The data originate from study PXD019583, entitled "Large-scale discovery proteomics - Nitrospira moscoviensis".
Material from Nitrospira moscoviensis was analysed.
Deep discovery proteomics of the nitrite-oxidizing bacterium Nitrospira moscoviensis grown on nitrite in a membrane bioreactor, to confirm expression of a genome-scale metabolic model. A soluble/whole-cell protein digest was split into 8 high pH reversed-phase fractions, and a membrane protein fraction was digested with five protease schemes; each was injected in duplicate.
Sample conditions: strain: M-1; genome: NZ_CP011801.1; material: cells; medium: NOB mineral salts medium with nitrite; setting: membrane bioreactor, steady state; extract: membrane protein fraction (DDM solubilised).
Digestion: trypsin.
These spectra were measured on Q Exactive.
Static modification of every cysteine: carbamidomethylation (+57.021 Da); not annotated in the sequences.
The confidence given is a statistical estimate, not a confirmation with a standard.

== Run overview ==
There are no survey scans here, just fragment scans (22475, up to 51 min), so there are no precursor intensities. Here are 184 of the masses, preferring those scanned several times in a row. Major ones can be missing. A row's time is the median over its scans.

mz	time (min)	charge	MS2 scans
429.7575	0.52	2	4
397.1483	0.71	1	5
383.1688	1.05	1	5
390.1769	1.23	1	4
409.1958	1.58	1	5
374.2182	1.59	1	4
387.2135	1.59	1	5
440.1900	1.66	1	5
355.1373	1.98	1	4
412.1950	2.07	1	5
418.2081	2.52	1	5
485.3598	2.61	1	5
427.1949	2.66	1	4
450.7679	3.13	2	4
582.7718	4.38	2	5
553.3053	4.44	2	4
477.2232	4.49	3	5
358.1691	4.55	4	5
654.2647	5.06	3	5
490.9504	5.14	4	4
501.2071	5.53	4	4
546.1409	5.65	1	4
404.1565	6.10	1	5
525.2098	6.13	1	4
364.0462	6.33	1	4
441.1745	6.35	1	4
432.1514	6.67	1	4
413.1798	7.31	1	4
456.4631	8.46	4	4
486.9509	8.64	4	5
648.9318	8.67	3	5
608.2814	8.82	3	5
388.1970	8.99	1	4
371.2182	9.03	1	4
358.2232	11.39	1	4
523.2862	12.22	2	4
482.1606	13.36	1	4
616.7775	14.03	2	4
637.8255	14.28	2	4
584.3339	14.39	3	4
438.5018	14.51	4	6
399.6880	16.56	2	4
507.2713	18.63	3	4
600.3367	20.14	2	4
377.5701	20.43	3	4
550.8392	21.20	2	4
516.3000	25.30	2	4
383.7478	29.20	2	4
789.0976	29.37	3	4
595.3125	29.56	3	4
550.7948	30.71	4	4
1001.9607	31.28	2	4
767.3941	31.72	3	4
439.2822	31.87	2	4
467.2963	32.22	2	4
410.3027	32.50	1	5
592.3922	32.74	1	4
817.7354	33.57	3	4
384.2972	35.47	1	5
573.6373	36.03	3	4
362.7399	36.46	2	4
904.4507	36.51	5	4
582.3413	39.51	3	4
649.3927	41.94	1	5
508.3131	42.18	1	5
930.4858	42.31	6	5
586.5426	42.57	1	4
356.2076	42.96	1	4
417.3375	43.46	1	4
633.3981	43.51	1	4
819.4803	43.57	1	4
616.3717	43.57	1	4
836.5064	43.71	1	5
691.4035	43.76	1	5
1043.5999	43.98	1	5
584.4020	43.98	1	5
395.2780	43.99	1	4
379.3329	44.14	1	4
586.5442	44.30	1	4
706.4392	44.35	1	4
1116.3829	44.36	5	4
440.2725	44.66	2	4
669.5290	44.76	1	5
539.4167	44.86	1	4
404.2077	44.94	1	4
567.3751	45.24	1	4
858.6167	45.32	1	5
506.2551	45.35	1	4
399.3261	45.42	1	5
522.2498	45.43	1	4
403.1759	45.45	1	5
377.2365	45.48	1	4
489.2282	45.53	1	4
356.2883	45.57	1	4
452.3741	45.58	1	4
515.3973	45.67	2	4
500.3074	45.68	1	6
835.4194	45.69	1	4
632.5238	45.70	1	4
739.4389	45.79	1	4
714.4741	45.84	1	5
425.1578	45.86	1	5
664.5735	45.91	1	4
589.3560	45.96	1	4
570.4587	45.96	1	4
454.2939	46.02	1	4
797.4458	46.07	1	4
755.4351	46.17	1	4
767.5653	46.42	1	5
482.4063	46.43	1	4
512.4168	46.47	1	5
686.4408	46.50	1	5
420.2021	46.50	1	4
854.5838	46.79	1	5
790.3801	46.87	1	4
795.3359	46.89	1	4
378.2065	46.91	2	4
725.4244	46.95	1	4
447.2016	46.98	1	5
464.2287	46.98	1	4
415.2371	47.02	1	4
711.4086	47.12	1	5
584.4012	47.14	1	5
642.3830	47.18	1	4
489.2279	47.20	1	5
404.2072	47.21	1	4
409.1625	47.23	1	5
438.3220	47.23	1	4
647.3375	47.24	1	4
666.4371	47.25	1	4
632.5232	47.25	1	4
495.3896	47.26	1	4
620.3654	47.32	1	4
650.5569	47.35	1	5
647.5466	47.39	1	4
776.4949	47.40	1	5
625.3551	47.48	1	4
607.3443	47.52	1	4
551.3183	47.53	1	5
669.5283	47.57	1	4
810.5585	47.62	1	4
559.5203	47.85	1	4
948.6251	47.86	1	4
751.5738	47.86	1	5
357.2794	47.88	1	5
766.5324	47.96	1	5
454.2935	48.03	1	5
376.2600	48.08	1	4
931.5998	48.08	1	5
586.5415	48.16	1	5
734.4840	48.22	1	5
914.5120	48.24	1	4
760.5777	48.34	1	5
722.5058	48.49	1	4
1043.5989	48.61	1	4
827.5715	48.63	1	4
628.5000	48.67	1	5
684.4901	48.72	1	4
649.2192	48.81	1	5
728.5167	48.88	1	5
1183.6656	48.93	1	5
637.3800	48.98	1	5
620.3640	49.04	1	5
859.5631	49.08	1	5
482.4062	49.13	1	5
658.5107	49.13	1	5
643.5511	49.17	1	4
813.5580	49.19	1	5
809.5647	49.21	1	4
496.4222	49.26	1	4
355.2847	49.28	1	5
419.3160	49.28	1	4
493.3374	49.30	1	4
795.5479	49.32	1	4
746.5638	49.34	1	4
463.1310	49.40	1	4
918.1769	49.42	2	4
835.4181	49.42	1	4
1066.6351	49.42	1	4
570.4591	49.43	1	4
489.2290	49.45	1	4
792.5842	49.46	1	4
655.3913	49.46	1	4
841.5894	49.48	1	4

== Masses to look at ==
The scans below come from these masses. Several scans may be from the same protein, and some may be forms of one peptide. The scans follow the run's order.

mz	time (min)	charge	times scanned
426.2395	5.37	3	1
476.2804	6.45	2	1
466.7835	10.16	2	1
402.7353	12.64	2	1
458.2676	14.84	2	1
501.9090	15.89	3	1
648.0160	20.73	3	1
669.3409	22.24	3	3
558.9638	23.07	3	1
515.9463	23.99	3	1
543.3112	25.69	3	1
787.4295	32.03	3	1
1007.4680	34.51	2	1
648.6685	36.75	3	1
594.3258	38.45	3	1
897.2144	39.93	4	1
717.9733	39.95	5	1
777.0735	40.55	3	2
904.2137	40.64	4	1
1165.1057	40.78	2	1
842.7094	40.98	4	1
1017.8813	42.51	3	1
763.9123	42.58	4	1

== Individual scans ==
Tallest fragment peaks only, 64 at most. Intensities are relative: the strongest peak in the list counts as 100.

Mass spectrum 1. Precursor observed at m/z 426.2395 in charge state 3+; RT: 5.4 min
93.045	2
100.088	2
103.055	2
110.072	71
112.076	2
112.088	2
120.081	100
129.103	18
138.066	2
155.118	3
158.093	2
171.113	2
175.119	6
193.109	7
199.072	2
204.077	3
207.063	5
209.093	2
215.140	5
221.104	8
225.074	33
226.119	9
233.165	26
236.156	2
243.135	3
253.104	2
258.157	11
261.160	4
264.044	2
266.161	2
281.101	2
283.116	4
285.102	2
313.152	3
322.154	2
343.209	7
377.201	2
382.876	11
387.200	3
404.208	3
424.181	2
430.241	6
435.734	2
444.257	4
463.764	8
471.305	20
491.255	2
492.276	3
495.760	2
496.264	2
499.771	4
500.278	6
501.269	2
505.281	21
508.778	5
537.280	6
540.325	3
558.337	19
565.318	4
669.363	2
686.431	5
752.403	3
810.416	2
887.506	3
Assignment: FLESNKSPARK
Est. probability: 0.99
Protein: Isocitrate dehydrogenase [NADP] (idh, A0A0K2G8E9)
Assignments: y4 = 471.305, y4^2 = 236.156, y5 = 558.337, y6 = 686.431, y8 = 887.506, y8^2 = 444.257, y9^2 = 508.778, y10^2 = 565.318, b2 = 261.160, y1-H2O = 129.103, y5-H2O = 540.325, y9-H2O^2 = 499.771, a2 = 233.165, immonium R-NH3 = 112.088, immonium F = 120.081

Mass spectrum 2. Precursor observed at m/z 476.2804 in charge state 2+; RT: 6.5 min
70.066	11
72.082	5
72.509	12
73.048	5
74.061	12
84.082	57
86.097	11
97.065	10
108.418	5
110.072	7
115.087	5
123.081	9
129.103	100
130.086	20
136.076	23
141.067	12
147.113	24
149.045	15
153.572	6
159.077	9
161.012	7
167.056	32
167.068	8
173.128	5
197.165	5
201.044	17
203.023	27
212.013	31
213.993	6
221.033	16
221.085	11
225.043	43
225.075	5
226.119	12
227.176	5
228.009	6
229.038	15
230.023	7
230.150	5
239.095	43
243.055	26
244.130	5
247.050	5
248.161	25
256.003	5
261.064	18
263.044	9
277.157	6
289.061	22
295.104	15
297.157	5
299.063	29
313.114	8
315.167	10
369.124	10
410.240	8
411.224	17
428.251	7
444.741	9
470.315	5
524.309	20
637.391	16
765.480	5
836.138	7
Assignment: ADKIIYTK
Est. probability: 0.99
Protein: Isocitrate dehydrogenase [NADP] (idh, A0A0K2G8E9)
Assignments: y1 = 147.113, y2 = 248.161, y3 = 411.224, y4 = 524.309, y5 = 637.391, b3 = 315.167, b4 = 428.251, y1-H2O = 129.103, y1-NH3 = 130.086, y2-H2O = 230.150, b3-H2O = 297.157, b4-H2O = 410.240, a2 = 159.077, immonium T = 74.061, immonium K-NH3 = 84.082, immonium L/I = 86.097, immonium Y = 136.076

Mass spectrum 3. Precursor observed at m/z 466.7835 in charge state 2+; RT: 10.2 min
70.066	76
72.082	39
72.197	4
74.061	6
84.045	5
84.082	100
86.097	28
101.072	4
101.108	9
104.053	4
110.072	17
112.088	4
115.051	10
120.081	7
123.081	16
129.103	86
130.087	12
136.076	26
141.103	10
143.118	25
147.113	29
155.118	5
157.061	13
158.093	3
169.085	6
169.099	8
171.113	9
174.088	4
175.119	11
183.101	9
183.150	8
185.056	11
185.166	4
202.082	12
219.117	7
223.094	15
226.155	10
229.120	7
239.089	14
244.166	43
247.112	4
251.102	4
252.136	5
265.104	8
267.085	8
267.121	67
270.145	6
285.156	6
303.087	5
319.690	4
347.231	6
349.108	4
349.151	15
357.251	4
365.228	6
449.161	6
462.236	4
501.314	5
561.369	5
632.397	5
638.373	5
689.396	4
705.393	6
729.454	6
Assignment: KVNAYLPK
Est. probability: 0.98
Protein: Isocitrate dehydrogenase [NADP] (idh, A0A0K2G8E9)
Assignments: y1 = 147.113, y2 = 244.166, y3 = 357.251, y6 = 705.393, b6 = 689.396, y1-H2O = 129.103, y1-NH3 = 130.087, y2-H2O = 226.155, a1 = 101.108, int. VNA = 285.156, int. NAY = 349.151, int. NAYL = 462.236, immonium P = 70.066, immonium V = 72.082, immonium K-NH3 = 84.082, immonium L/I = 86.097, immonium Y = 136.076

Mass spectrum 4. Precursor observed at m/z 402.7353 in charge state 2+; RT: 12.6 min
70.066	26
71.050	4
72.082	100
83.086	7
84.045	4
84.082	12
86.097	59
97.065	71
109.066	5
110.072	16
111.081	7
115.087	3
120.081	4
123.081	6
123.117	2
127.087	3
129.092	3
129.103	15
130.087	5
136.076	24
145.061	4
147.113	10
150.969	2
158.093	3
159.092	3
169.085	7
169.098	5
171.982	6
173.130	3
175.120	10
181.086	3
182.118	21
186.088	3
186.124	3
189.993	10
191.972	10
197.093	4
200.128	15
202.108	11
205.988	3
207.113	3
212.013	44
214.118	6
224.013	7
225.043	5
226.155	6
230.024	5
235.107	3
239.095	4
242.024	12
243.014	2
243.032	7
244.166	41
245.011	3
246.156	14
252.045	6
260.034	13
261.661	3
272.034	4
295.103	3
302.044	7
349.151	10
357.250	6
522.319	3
Relative to scan 3, the neutral mass is about 128.10 Da lighter. The peaks in common include that scan's y1, y2 and y3.
Assignment: VNAYLPK
Est. probability: 0.90
Protein: Isocitrate dehydrogenase [NADP] (idh, A0A0K2G8E9)
Assignments: y1 = 147.113, y2 = 244.166, y3 = 357.250, b2 = 214.118, y1-H2O = 129.103, y1-NH3 = 130.087, y2-H2O = 226.155, b2-NH3 = 197.093, a2 = 186.124, int. NAY = 349.151, immonium P = 70.066, immonium V = 72.082, immonium K-NH3 = 84.082, immonium L/I = 86.097, immonium Y = 136.076

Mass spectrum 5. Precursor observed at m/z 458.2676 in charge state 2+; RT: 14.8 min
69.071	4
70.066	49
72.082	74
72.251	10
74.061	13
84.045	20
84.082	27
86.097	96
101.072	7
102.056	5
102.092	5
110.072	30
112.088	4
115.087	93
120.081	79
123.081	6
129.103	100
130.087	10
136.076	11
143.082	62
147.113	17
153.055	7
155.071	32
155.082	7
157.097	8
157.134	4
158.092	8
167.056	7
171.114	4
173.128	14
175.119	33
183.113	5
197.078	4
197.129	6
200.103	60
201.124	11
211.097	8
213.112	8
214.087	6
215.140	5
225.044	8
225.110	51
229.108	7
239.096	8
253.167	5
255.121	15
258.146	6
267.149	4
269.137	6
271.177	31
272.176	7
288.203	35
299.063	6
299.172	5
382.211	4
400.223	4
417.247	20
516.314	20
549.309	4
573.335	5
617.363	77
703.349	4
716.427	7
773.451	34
Assignment: AAGVTVELR
Est. probability: 0.99
Protein: Isocitrate dehydrogenase [NADP] (idh, A0A0K2G8E9)
Assignments: y1 = 175.119, y2 = 288.203, y3 = 417.247, y4 = 516.314, y5 = 617.363, y6 = 716.427, y7 = 773.451, b2 = 143.082, b3 = 200.103, b4 = 299.172, b5 = 400.223, y1-NH3 = 158.092, y2-NH3 = 271.177, b5-H2O = 382.211, a2 = 115.087, int. GV-CO = 129.103, int. GV = 157.097, int. VT-CO = 173.128, int. VT-H2O = 183.113, int. VT = 201.124, int. GVT = 258.146, immonium V = 72.082, immonium T = 74.061, immonium E-H2O = 84.045, immonium L/I = 86.097, immonium E = 102.056, immonium R-NH3 = 112.088

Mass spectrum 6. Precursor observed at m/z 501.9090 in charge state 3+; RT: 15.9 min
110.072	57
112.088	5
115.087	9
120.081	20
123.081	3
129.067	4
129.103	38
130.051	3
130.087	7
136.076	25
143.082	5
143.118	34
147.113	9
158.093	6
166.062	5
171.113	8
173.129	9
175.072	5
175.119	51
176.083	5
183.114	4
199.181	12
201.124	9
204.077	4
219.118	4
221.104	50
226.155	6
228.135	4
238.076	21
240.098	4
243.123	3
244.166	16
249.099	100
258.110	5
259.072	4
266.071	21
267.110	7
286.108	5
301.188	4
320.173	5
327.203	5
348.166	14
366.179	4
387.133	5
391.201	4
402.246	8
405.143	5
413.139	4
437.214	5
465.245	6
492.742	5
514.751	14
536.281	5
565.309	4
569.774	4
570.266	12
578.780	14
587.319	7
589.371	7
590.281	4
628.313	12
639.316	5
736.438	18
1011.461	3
Assignment: [Gln->pyro-Glu]-QHVQGAGSYRFDR
Est. probability: 0.90
Protein: Squalene--hopene cyclase (shc, A0A0K2G895)
Assignments: y1 = 175.119, y3 = 437.214, y9^2 = 514.751, y10^2 = 578.780, y11^2 = 628.313, b2 = 249.099, b3 = 348.166, y1-NH3 = 158.093, y9-NH3 = 1011.461, y10-H2O^2 = 569.774, y10-NH3^2 = 570.266, a2 = 221.104, a3 = 320.173, int. GA = 129.067, int. VQ = 228.135, immonium H = 110.072, immonium R-NH3 = 112.088, immonium F = 120.081, immonium Y = 136.076
Looks chimeric with: HEVVAQTVTFM[Oxidation]PK (3+, m/z 501.59): y1 = 147.113, y2 = 244.166, b2 = 267.110, b3 = 366.179, y3 = 391.201, b4 = 465.245, b5 = 536.281, y5 = 639.316

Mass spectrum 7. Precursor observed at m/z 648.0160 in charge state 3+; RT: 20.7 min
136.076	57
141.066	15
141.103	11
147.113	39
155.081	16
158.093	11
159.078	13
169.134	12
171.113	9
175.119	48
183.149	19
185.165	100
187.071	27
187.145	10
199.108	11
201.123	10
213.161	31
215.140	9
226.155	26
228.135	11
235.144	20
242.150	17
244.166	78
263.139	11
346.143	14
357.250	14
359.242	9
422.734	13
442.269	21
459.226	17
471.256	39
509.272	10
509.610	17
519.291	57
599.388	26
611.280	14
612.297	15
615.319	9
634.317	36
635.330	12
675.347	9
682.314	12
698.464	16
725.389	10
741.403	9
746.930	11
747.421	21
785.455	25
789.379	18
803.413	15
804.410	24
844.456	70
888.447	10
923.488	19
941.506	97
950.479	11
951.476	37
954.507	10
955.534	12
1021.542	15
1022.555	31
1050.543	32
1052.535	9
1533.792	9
Assignment: LVSDKPTM[Oxidation]LPPLDAATTR
Est. probability: 0.90
Protein: Squalene--hopene cyclase (shc, A0A0K2G895)
Assignments: y1 = 175.119, y5 = 519.291, y6 = 634.317, y8 = 844.456, y8^2 = 422.734, y9 = 941.506, y9^2 = 471.256, b2 = 213.161, b8 = 888.447, y1-NH3 = 158.093, y9-H2O = 923.488, a2 = 185.165, int. PTM[Oxidation] = 346.143, int. PTM[Oxidation]L = 459.226

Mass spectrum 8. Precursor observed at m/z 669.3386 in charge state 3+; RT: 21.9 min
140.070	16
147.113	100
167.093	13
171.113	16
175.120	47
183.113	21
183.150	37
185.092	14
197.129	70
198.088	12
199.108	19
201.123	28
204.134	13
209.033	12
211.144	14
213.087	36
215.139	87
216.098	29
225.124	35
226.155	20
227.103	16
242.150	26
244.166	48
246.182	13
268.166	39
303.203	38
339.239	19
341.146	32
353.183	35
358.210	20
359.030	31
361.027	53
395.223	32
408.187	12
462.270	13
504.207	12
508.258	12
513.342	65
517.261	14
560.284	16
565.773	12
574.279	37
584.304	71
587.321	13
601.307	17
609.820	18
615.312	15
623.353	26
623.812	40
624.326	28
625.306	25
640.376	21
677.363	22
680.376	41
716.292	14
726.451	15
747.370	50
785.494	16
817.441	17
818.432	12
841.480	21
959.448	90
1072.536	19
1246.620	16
Assignment: ELQSQGYKLPDYPENPK
Est. probability: 0.90
Protein: Isocitrate dehydrogenase [NADP] (idh, A0A0K2G8E9)
Assignments: y1 = 147.113, y2 = 244.166, y3 = 358.210, y5 = 584.304, y6 = 747.370, y8 = 959.448, y9 = 1072.536, y2-H2O = 226.155, b2-H2O = 225.124, b3-H2O = 353.183, a2 = 215.139, int. KLP = 339.239, int. PEN = 341.146, int. GYKL = 462.270, int. YPEN = 504.207, int. PDYPEN = 716.292

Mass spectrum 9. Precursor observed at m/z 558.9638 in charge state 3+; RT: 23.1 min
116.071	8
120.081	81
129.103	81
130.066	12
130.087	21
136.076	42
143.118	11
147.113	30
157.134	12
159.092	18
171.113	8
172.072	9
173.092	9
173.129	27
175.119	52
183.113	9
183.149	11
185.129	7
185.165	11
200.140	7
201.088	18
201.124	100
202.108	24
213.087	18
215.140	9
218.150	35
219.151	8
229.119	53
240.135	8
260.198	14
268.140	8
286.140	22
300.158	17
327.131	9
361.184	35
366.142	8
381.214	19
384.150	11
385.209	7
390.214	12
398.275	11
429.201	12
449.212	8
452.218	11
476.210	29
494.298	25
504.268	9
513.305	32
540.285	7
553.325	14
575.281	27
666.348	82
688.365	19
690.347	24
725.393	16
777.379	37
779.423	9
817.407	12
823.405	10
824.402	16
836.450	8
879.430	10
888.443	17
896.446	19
Assignment: KLGVDPDNGIGDLYAK
Est. probability: 0.99
Protein: Isocitrate dehydrogenase [NADP] (idh, A0A0K2G8E9)
Assignments: y1 = 147.113, y2 = 218.150, y3 = 381.214, y4 = 494.298, y6 = 666.348, y7 = 779.423, y7^2 = 390.214, y8 = 836.450, b4 = 398.275, b5 = 513.305, b7 = 725.393, b9 = 896.446, y1-H2O = 129.103, y1-NH3 = 130.087, y2-H2O = 200.140, y2-NH3 = 201.124, b9-NH3 = 879.430, int. IGD = 286.140, int. PDN = 327.131, int. PDNG = 384.150, int. LGVD = 385.209, immonium Y = 136.076

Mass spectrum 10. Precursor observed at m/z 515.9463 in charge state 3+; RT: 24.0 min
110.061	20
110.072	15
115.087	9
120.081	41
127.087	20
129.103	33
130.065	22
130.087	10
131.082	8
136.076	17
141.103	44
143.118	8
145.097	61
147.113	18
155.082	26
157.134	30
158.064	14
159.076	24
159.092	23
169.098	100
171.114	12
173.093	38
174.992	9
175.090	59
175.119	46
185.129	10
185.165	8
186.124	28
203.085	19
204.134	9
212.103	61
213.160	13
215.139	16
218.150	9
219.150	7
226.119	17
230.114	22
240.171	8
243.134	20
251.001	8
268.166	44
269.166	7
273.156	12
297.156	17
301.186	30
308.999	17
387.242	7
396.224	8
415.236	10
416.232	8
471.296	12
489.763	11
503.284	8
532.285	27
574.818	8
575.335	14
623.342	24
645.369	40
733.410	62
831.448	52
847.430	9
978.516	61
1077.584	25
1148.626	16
Assignment: ATGAPAVFWLNKDR
Est. probability: 0.99
Protein: Isocitrate dehydrogenase [NADP] (idh, A0A0K2G8E9)
Assignments: y1 = 175.119, y4 = 532.285, y5 = 645.369, y6 = 831.448, y6^2 = 416.232, y7 = 978.516, y7^2 = 489.763, y8 = 1077.584, y9 = 1148.626, y9^2 = 574.818, y10^2 = 623.342, b2 = 173.093, b3 = 230.114, b2-H2O = 155.082, b3-H2O = 212.103, a2 = 145.097, int. GAP = 226.119, int. PAV = 268.166, int. GAPA = 297.156, int. PAVF = 415.236, immonium F = 120.081, immonium W = 159.092

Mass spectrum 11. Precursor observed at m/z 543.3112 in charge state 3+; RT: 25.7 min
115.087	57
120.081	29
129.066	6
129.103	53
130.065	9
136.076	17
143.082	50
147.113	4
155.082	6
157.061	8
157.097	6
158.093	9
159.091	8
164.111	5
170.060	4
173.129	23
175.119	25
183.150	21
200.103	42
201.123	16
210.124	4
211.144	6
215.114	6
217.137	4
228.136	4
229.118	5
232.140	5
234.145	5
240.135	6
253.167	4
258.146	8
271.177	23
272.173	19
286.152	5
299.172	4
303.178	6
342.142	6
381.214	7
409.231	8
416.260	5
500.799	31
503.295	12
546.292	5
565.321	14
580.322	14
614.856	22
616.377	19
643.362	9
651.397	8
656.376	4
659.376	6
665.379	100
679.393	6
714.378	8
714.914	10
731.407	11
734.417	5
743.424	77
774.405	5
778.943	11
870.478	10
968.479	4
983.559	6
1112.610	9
Compared with scan 5, this peptide measures about 712.39 Da heavier. Shared peaks include that scan's b2, b3, b4 and y1.
Assignment: AAGVTVELRDISLAGR
Est. probability: 0.99
Protein: Isocitrate dehydrogenase [NADP] (idh, A0A0K2G8E9)
Assignments: y1 = 175.119, y2 = 232.140, y3 = 303.178, y4 = 416.260, y5 = 503.295, y6 = 616.377, y7 = 731.407, y9^2 = 500.799, y10^2 = 565.321, y11^2 = 614.856, y12^2 = 665.379, y13^2 = 714.914, y14^2 = 743.424, y15^2 = 778.943, b2 = 143.082, b3 = 200.103, b4 = 299.172, y1-NH3 = 158.093, y2-NH3 = 215.114, y3-NH3 = 286.152, y7-NH3 = 714.378, y8-NH3 = 870.478, y9-NH3 = 983.559, y10-NH3 = 1112.610, y12-H2O^2 = 656.376, y14-H2O^2 = 734.417, a2 = 115.087, a4 = 271.177, int. AG = 129.066, int. GV-CO = 129.103, int. GV = 157.097, int. VT-CO = 173.129, int. VT = 201.123, int. AGV = 228.136, int. VE = 229.118, int. GVT-H2O = 240.135, int. GVT = 258.146

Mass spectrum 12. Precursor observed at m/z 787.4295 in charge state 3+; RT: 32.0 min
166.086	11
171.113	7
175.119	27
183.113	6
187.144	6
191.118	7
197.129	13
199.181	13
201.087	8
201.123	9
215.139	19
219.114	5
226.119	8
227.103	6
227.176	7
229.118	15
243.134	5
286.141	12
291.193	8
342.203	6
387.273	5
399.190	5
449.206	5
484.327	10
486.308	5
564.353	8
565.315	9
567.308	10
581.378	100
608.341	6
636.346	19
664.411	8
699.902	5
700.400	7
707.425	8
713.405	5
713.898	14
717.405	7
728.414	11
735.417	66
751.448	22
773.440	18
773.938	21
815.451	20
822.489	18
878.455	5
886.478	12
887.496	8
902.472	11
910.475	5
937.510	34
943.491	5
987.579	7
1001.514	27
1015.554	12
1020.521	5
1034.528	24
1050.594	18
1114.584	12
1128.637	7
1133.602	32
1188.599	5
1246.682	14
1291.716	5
Assignment: GITNLHVPSDVIIDASM[Oxidation]PPVIR
Est. probability: 0.99
Protein: Isocitrate dehydrogenase [NADP] (idh, A0A0K2G8E9)
Assignments: y1 = 175.119, y3 = 387.273, y4 = 484.327, y5 = 581.378, y5^2 = 291.193, y6 = 728.414, y7 = 815.451, y8 = 886.478, y9 = 1001.514, y10 = 1114.584, b2 = 171.113, b6 = 636.346, b7 = 735.417, b10 = 1034.528, b11 = 1133.602, b11^2 = 567.308, b12 = 1246.682, y5-NH3 = 564.353, y6-CH4SO = 664.411, y7-CH4SO = 751.448, y8-CH4SO = 822.489, y9-CH4SO = 937.510, y10-CH4SO = 1050.594, b7-H2O = 717.405, b9-NH3 = 902.472, a7 = 707.425, int. IT-CO = 187.144, int. VP = 197.129, int. II-CO = 199.181, int. ID-CO = 201.123, int. IT = 215.139, int. II = 227.176, int. ID = 229.118, int. IID = 342.203, int. VPSD = 399.190

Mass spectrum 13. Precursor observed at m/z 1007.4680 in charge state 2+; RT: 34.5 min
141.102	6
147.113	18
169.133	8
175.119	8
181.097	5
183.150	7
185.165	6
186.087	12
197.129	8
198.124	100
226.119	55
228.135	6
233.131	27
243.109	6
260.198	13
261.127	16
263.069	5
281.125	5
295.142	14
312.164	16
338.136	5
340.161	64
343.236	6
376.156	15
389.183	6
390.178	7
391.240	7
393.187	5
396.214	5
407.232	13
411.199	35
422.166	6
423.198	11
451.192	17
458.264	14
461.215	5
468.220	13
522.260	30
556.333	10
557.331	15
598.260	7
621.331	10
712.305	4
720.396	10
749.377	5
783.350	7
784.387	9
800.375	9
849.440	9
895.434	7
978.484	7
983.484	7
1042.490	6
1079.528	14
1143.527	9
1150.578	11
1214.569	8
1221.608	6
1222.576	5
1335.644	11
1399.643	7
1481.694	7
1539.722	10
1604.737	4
Assignment: no reliable match

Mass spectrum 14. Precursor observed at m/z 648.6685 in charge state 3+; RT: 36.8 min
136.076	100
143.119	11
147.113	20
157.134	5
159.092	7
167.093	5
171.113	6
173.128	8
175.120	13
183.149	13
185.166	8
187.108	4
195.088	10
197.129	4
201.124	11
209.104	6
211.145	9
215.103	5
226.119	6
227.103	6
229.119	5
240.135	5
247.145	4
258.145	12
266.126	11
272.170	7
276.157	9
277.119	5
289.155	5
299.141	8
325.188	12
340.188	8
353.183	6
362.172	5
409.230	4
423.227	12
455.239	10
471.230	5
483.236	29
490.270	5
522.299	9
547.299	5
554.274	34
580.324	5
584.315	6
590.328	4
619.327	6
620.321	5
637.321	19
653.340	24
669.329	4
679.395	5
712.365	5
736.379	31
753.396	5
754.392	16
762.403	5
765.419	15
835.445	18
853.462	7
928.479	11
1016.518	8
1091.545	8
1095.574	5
Assignment: [Formyl]-IFGHAVTVYYKDVFEK
Est. probability: 0.85
Other possibilities: other - 0.15
Protein: Isocitrate dehydrogenase [NADP] (idh, A0A0K2G8E9)
Assignments: y1 = 147.113, y2 = 276.157, y3 = 423.227, y4 = 522.299, y5 = 637.321, y6 = 765.419, y7 = 928.479, y8 = 1091.545, b2 = 289.155, b4 = 483.236, b5 = 554.274, b6 = 653.340, b7 = 754.392, b8 = 853.462, b9 = 1016.518, y2-H2O = 258.145, b7-H2O = 736.379, b8-H2O = 835.445, a4 = 455.239, int. AV-CO = 143.119, int. GH-CO = 167.093, int. AV = 171.113, int. VT-CO = 173.128, int. DV-CO = 187.108, int. GH = 195.088, int. VT = 201.124, int. HA = 209.104, int. DV = 215.103, int. VF = 247.145, int. GHA = 266.126, int. FE = 277.119, int. DVF = 362.172, int. KDVF = 490.270, immonium Y = 136.076

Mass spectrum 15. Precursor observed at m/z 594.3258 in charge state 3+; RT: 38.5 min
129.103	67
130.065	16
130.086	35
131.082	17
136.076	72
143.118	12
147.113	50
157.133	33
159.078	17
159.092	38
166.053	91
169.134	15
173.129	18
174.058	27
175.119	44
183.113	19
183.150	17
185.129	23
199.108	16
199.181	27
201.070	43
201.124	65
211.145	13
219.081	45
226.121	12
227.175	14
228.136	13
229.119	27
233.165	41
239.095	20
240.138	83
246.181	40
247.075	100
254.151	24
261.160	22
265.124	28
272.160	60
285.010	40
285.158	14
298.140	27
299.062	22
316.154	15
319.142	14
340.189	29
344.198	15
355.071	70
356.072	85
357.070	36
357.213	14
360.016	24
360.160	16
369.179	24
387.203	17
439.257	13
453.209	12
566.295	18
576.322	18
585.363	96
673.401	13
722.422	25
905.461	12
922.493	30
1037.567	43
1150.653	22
Assignment: MDISALIDSLHPLEVK
Est. probability: 0.99
Protein: Phenylalanine--tRNA ligase alpha subunit (pheS, A0A0K2G826)
Assignments: y1 = 147.113, y2 = 246.181, y5 = 585.363, y6 = 722.422, y9 = 1037.567, y10 = 1150.653, b2 = 247.075, b3 = 360.160, y1-H2O = 129.103, y1-NH3 = 130.086, y3-H2O = 357.213, a2 = 219.081, int. ISA-H2O = 254.151, int. ISA = 272.160, int. DIS-H2O = 298.140, int. DIS = 316.154, int. PLE = 340.189, int. PLEV = 439.257, int. DSLH = 453.209

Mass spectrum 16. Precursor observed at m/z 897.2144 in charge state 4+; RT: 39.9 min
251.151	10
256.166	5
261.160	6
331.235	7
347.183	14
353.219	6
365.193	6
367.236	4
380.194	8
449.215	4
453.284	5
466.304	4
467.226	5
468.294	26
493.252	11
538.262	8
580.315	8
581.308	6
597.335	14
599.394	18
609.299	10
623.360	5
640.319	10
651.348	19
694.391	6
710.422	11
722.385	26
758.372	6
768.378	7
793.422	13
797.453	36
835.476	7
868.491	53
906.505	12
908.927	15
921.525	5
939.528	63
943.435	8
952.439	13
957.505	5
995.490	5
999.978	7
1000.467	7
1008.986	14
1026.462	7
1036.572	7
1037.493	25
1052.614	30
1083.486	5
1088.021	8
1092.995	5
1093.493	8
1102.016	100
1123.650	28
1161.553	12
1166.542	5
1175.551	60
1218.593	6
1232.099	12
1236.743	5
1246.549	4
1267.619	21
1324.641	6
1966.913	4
Assignment: HVQQFQEEGYLRWDSLGEFLALAASLEHLAK
Est. probability: 0.99
Protein: Isocitrate dehydrogenase [NADP] (idh, A0A0K2G8E9)
Assignments: y3 = 331.235, y4 = 468.294, y5 = 597.335, y6 = 710.422, y7 = 797.453, y8 = 868.491, y9 = 939.528, y10 = 1052.614, y11 = 1123.650, y12 = 1236.743, b3 = 365.193, b4 = 493.252, b5 = 640.319, b6 = 768.378, b7^2 = 449.215, b8 = 1026.462, b9 = 1083.486, b10 = 1246.549, b12^2 = 758.372, b14^2 = 908.927, b15^2 = 952.439, b16^2 = 1008.986, b17^2 = 1037.493, b18^2 = 1102.016, b19^2 = 1175.551, b20^2 = 1232.099, b21^2 = 1267.619, y5-NH3 = 580.315, y9-H2O = 921.525, b3-H2O = 347.183, b15-H2O^2 = 943.435, b16-H2O^2 = 999.978, b16-NH3^2 = 1000.467, b18-NH3^2 = 1093.493, b19-H2O^2 = 1166.542, int. HL = 251.151, int. ALA = 256.166, int. FL = 261.160, int. LEH = 380.194, int. SLEH = 467.226

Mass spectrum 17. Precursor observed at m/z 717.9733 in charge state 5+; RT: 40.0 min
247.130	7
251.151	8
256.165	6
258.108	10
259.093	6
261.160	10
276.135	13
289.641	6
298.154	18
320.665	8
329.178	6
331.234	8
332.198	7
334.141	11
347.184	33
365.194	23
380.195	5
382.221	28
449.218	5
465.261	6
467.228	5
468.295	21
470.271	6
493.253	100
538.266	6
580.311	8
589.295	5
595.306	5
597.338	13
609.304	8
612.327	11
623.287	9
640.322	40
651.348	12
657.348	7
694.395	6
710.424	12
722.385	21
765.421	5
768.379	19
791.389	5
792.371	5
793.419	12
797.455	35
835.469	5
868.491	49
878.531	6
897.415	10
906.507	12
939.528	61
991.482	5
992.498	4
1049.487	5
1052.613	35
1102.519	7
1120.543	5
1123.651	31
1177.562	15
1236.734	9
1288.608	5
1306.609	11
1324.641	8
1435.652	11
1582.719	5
Same neutral mass as scan 16, at another charge and at about the same time. The peaks in common include scan 16's y5, y6, y7, y8, y9, y10, y11 and y12.
Assignment: HVQQFQEEGYLRWDSLGEFLALAASLEHLAK
Est. probability: 0.99
Protein: Isocitrate dehydrogenase [NADP] (idh, A0A0K2G8E9)
Assignments: y3 = 331.234, y4 = 468.295, y5 = 597.338, y6 = 710.424, y7 = 797.455, y8 = 868.491, y9 = 939.528, y9^2 = 470.271, y10 = 1052.613, y11 = 1123.651, y12 = 1236.734, b3 = 365.194, b4 = 493.253, b4^2 = 247.130, b5 = 640.322, b5^2 = 320.665, b6 = 768.379, b7^2 = 449.218, y5-NH3 = 580.311, b3-H2O = 347.184, a4 = 465.261, a5 = 612.327, int. HL = 251.151, int. ALA = 256.165, int. QE = 258.108, int. EE = 259.093, int. FL = 261.160, int. QF = 276.135, int. FLA = 332.198, int. GEF = 334.141, int. LEH = 380.195, int. SLEH = 467.228

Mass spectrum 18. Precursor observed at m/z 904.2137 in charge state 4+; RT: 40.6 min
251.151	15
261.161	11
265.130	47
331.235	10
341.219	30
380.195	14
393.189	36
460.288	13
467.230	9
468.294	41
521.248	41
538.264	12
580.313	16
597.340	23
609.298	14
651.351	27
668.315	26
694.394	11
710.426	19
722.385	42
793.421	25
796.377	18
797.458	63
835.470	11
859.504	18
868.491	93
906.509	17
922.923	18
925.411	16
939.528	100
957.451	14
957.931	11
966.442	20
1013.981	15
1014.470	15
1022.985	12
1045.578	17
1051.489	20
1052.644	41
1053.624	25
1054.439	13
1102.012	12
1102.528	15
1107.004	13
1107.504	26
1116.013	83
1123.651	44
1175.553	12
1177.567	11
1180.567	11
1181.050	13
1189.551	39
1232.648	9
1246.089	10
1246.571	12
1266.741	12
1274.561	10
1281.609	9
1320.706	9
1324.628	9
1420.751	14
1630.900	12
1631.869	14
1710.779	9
Relative to scan 17, this peptide measures about 28.00 Da heavier. Recurring here: scan 17's y3, y4, y5, y6, y7, y8, y9 and y11. Moved by the same mass: scan 17's b3 to 393.189, b4 to 521.248, b5 to 668.315, b6 to 796.377.
Assignment: [Formyl]-HVQQFQEEGYLRWDSLGEFLALAASLEHLAK
Est. probability: 0.75
Other possibilities: other - 0.25
Protein: Isocitrate dehydrogenase [NADP] (idh, A0A0K2G8E9), if the peptide is right
Assignments: y3 = 331.235, y4 = 468.294, y5 = 597.340, y6 = 710.426, y7 = 797.458, y8 = 868.491, y9 = 939.528, y11 = 1123.651, b2 = 265.130, b3 = 393.189, b4 = 521.248, b5 = 668.315, b6 = 796.377, b7 = 925.411, b14^2 = 922.923, b15^2 = 966.442, b16^2 = 1022.985, b17^2 = 1051.489, b18^2 = 1116.013, b19^2 = 1189.551, b20^2 = 1246.089, b21^2 = 1281.609, y5-NH3 = 580.313, b15-NH3^2 = 957.931, b16-H2O^2 = 1013.981, b16-NH3^2 = 1014.470, b18-H2O^2 = 1107.004, b18-NH3^2 = 1107.504, int. HL = 251.151, int. FL = 261.161, int. LEH = 380.195, int. SLEH = 467.230

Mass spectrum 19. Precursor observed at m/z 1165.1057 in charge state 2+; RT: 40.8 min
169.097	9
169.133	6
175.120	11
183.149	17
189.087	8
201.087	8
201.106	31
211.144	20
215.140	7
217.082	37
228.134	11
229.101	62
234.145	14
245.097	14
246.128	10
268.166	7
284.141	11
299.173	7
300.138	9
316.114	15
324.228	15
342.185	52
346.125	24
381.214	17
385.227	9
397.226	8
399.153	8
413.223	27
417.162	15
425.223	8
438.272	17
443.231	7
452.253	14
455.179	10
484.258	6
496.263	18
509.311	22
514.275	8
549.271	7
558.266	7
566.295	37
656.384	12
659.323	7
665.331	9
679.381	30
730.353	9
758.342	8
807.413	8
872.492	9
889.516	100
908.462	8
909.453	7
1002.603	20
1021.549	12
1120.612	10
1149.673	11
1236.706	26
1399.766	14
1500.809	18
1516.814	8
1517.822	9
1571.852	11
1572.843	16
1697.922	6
Assignment: TDEAPMLATYSFLPIINAFSK
Est. probability: 0.90
Protein: Isocitrate dehydrogenase [NADP] (idh, A0A0K2G8E9)
Assignments: y2 = 234.145, y3 = 381.214, y4 = 452.253, y5 = 566.295, y6 = 679.381, y8 = 889.516, y9 = 1002.603, y10 = 1149.673, y11 = 1236.706, y12 = 1399.766, y13 = 1500.809, y14 = 1571.852, b2 = 217.082, b3 = 346.125, b4 = 417.162, b7 = 758.342, y5-NH3 = 549.271, y8-NH3 = 872.492, b4-H2O = 399.153, a2 = 189.087, int. AP = 169.097, int. LP-CO = 183.149, int. EA = 201.087, int. PM-CO = 201.106, int. LP = 211.144, int. IN = 228.134, int. PM = 229.101, int. INA = 299.173, int. APM = 300.138, int. DEA = 316.114, int. LPI = 324.228, int. PML = 342.185, int. APML = 413.223, int. PIIN = 438.272, int. PIINA = 509.311, int. PMLAT = 514.275, y14 M+1 = 1572.843

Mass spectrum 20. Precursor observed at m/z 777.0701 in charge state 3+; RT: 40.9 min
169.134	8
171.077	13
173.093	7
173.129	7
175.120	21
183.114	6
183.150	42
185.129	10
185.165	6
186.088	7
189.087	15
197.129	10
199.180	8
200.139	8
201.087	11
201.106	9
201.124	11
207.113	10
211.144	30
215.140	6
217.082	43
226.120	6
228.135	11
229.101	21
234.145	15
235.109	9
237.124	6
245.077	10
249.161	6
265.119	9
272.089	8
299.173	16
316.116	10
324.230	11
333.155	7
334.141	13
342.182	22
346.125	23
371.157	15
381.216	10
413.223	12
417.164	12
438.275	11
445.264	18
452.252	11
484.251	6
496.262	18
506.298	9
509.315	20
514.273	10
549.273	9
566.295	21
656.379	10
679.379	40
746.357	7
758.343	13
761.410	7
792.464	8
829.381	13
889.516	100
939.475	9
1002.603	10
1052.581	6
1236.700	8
The same neutral mass as scan 19, at another charge and at about the same time. Recurring here: scan 19's y2, y3, y4, y5, y6, y8, y9 and y11.
Assignment: TDEAPMLATYSFLPIINAFSK
Est. probability: 0.99
Protein: Isocitrate dehydrogenase [NADP] (idh, A0A0K2G8E9)
Assignments: y2 = 234.145, y3 = 381.216, y4 = 452.252, y5 = 566.295, y6 = 679.379, y7 = 792.464, y8 = 889.516, y8^2 = 445.264, y9 = 1002.603, y11 = 1236.700, b2 = 217.082, b3 = 346.125, b4 = 417.164, b7 = 758.343, b8 = 829.381, y5-NH3 = 549.273, a2 = 189.087, int. AT = 173.093, int. LP-CO = 183.150, int. LA = 185.129, int. NA = 186.088, int. IN-CO = 200.139, int. EA = 201.087, int. PM-CO = 201.106, int. SF-CO = 207.113, int. LP = 211.144, int. IN = 228.135, int. PM = 229.101, int. SF = 235.109, int. TY-CO = 237.124, int. DE = 245.077, int. TY = 265.119, int. INA = 299.173, int. DEA = 316.116, int. LPI = 324.230, int. NAF = 333.155, int. APML = 413.223, int. PIIN = 438.275, int. PMLAT = 514.273, int. PIINAF = 656.379

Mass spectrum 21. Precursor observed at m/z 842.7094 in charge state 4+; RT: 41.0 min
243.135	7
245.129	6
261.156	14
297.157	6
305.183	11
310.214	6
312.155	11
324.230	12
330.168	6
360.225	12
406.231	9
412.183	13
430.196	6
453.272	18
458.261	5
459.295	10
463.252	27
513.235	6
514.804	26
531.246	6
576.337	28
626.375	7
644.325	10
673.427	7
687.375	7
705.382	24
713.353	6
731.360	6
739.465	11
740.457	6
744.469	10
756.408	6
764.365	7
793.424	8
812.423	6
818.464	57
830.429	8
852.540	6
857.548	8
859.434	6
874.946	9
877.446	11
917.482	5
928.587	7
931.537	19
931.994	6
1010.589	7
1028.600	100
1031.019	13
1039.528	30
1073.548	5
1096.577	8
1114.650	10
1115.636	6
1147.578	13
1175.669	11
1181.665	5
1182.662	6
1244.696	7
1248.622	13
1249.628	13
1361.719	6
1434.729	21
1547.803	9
Assignment: EGKDTISVTGNVLRDYLTDLFPILEIGTSAK with an M+2 precursor
Est. probability: 0.99
Protein: Isocitrate dehydrogenase [NADP] (idh, A0A0K2G8E9)
Assignments: y3 = 305.183, y4 = 406.231, y5 = 463.252, y6 = 576.337, y7 = 705.382, y8 = 818.464, y10 = 1028.600, y10^2 = 514.804, y11 = 1175.669, b4 = 430.196, b5 = 531.246, b6 = 644.325, b7 = 731.360, b8 = 830.429, b16^2 = 874.946, b19^2 = 1039.528, b22^3 = 812.423, y7-H2O = 687.375, y10-H2O = 1010.589, b3-H2O = 297.157, b4-H2O = 412.183, b5-H2O = 513.235, b7-H2O = 713.353, b19-NH3^2 = 1031.019, int. LE = 243.135, int. FP = 245.129, int. DTI-H2O = 312.155, int. PIL = 324.230, int. DTI = 330.168, int. PILE = 453.272, int. KDTI = 458.261

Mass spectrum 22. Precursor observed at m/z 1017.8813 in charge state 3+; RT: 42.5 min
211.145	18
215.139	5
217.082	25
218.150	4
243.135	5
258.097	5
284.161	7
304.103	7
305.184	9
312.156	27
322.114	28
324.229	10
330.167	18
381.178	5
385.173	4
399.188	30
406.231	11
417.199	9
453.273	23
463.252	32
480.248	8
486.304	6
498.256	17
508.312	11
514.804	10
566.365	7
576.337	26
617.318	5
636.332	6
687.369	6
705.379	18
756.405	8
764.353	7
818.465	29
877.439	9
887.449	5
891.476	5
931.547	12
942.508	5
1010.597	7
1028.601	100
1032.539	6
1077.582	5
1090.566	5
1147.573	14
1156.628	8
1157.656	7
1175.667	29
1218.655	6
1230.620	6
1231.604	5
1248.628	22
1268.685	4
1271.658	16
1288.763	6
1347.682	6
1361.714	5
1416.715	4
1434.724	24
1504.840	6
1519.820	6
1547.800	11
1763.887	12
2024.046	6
Assignment: DTISVTGNVLRDYLTDLFPILEIGTSAK
Est. probability: 0.99
Protein: Isocitrate dehydrogenase [NADP] (idh, A0A0K2G8E9)
Assignments: y2 = 218.150, y3 = 305.184, y4 = 406.231, y5 = 463.252, y6 = 576.337, y7 = 705.379, y8 = 818.465, y9 = 931.547, y10 = 1028.601, y10^2 = 514.804, y11 = 1175.667, y12 = 1288.763, y14 = 1504.840, y23^2 = 1268.685, b2 = 217.082, b3 = 330.167, b4 = 417.199, b6 = 617.318, b9 = 887.449, b11 = 1156.628, b12 = 1271.658, b12^2 = 636.332, b13 = 1434.724, b14 = 1547.800, b16 = 1763.887, b18 = 2024.046, y7-H2O = 687.369, y10-H2O = 1010.597, y11-H2O = 1157.656, b3-H2O = 312.156, b4-H2O = 399.188, b5-H2O = 498.256, b13-H2O = 1416.715, a14 = 1519.820, int. PI = 211.145, int. TI = 215.139, int. LE = 243.135, int. PIL = 324.229, int. PILE = 453.273

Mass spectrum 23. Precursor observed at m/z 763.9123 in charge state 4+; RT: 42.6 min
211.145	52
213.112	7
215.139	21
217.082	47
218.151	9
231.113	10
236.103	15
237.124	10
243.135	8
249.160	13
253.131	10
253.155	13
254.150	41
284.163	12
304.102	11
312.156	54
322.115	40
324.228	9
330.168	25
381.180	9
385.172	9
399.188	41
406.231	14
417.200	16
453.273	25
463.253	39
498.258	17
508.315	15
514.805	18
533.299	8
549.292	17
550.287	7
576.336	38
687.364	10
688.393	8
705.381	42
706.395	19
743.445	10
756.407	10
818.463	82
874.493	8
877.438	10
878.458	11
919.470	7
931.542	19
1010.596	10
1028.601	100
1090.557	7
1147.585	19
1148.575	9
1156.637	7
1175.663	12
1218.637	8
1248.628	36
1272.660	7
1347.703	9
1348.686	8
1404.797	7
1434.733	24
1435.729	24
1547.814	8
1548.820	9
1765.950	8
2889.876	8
Assignment: DTISVTGNVLRDYLTDLFPILEIGTSAK with an M+1 precursor
Est. probability: 0.80
Other possibilities: DTISVTGN[Deamidated]VLRDYLTDLFPILEIGTSAK - 0.10
Protein: Isocitrate dehydrogenase [NADP] (idh, A0A0K2G8E9)
Assignments (best match): y2 = 218.151, y4 = 406.231, y5 = 463.253, y6 = 576.336, y7 = 705.381, y8 = 818.463, y9 = 931.542, y10 = 1028.601, y10^2 = 514.805, y11 = 1175.663, b2 = 217.082, b3 = 330.168, b4 = 417.200, b11 = 1156.637, b13 = 1434.733, b14 = 1547.814, y7-H2O = 687.364, y10-H2O = 1010.596, b3-H2O = 312.156, b4-H2O = 399.188, b5-H2O = 498.258, int. PI = 211.145, int. TI = 215.139, int. LE = 243.135, int. PIL = 324.228, int. PILE = 453.273, b13 M+1 = 1435.729, b14 M+1 = 1548.820

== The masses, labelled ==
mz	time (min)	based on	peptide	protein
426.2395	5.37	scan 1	FLESNKSPARK	idh
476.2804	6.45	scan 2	ADKIIYTK	idh
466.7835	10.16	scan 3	KVNAYLPK	idh
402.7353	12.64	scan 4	VNAYLPK	idh
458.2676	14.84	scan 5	AAGVTVELR	idh
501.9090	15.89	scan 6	[Gln->pyro-Glu]-QHVQGAGSYRFDR	shc
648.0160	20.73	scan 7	LVSDKPTM[Oxidation]LPPLDAATTR	shc
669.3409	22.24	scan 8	ELQSQGYKLPDYPENPK	idh
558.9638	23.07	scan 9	KLGVDPDNGIGDLYAK	idh
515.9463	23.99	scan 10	ATGAPAVFWLNKDR	idh
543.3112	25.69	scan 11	AAGVTVELRDISLAGR	idh
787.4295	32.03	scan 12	GITNLHVPSDVIIDASM[Oxidation]PPVIR	idh
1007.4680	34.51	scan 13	unassigned	-
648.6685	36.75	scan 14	[Formyl]-IFGHAVTVYYKDVFEK	idh
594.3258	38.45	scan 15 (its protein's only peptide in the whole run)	MDISALIDSLHPLEVK	pheS (rests on one peptide)
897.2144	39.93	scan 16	HVQQFQEEGYLRWDSLGEFLALAASLEHLAK	idh
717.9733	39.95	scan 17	HVQQFQEEGYLRWDSLGEFLALAASLEHLAK	idh
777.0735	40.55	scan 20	TDEAPMLATYSFLPIINAFSK	idh
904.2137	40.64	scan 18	[Formyl]-HVQQFQEEGYLRWDSLGEFLALAASLEHLAK (uncertain)	idh, if the peptide is right
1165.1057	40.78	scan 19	TDEAPMLATYSFLPIINAFSK	idh
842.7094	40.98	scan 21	EGKDTISVTGNVLRDYLTDLFPILEIGTSAK with an M+2 precursor	idh
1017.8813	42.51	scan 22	DTISVTGNVLRDYLTDLFPILEIGTSAK	idh
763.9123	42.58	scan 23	DTISVTGNVLRDYLTDLFPILEIGTSAK with an M+1 precursor (modification uncertain)	idh

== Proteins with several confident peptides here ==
- Scans 1, 2, 3, 4, 5, 8, 9, 10, 11, 12, 14, 16, 17, 19, 20, 21, 22 and 23: 15 peptides of Isocitrate dehydrogenase [NADP] (idh, A0A0K2G8E9). These scans cover residues 4-48, 100-116, 267-282, 289-304, 338-359, 480-493, 502-509, 535-565, 590-620 and 641-651 of its 743 residues. Scan 18 may belong here too.
- Scans 6 and 7: 2 peptides of Squalene--hopene cyclase (shc, A0A0K2G895). These scans cover residues 37-54 and 713-725 of its 725 residues.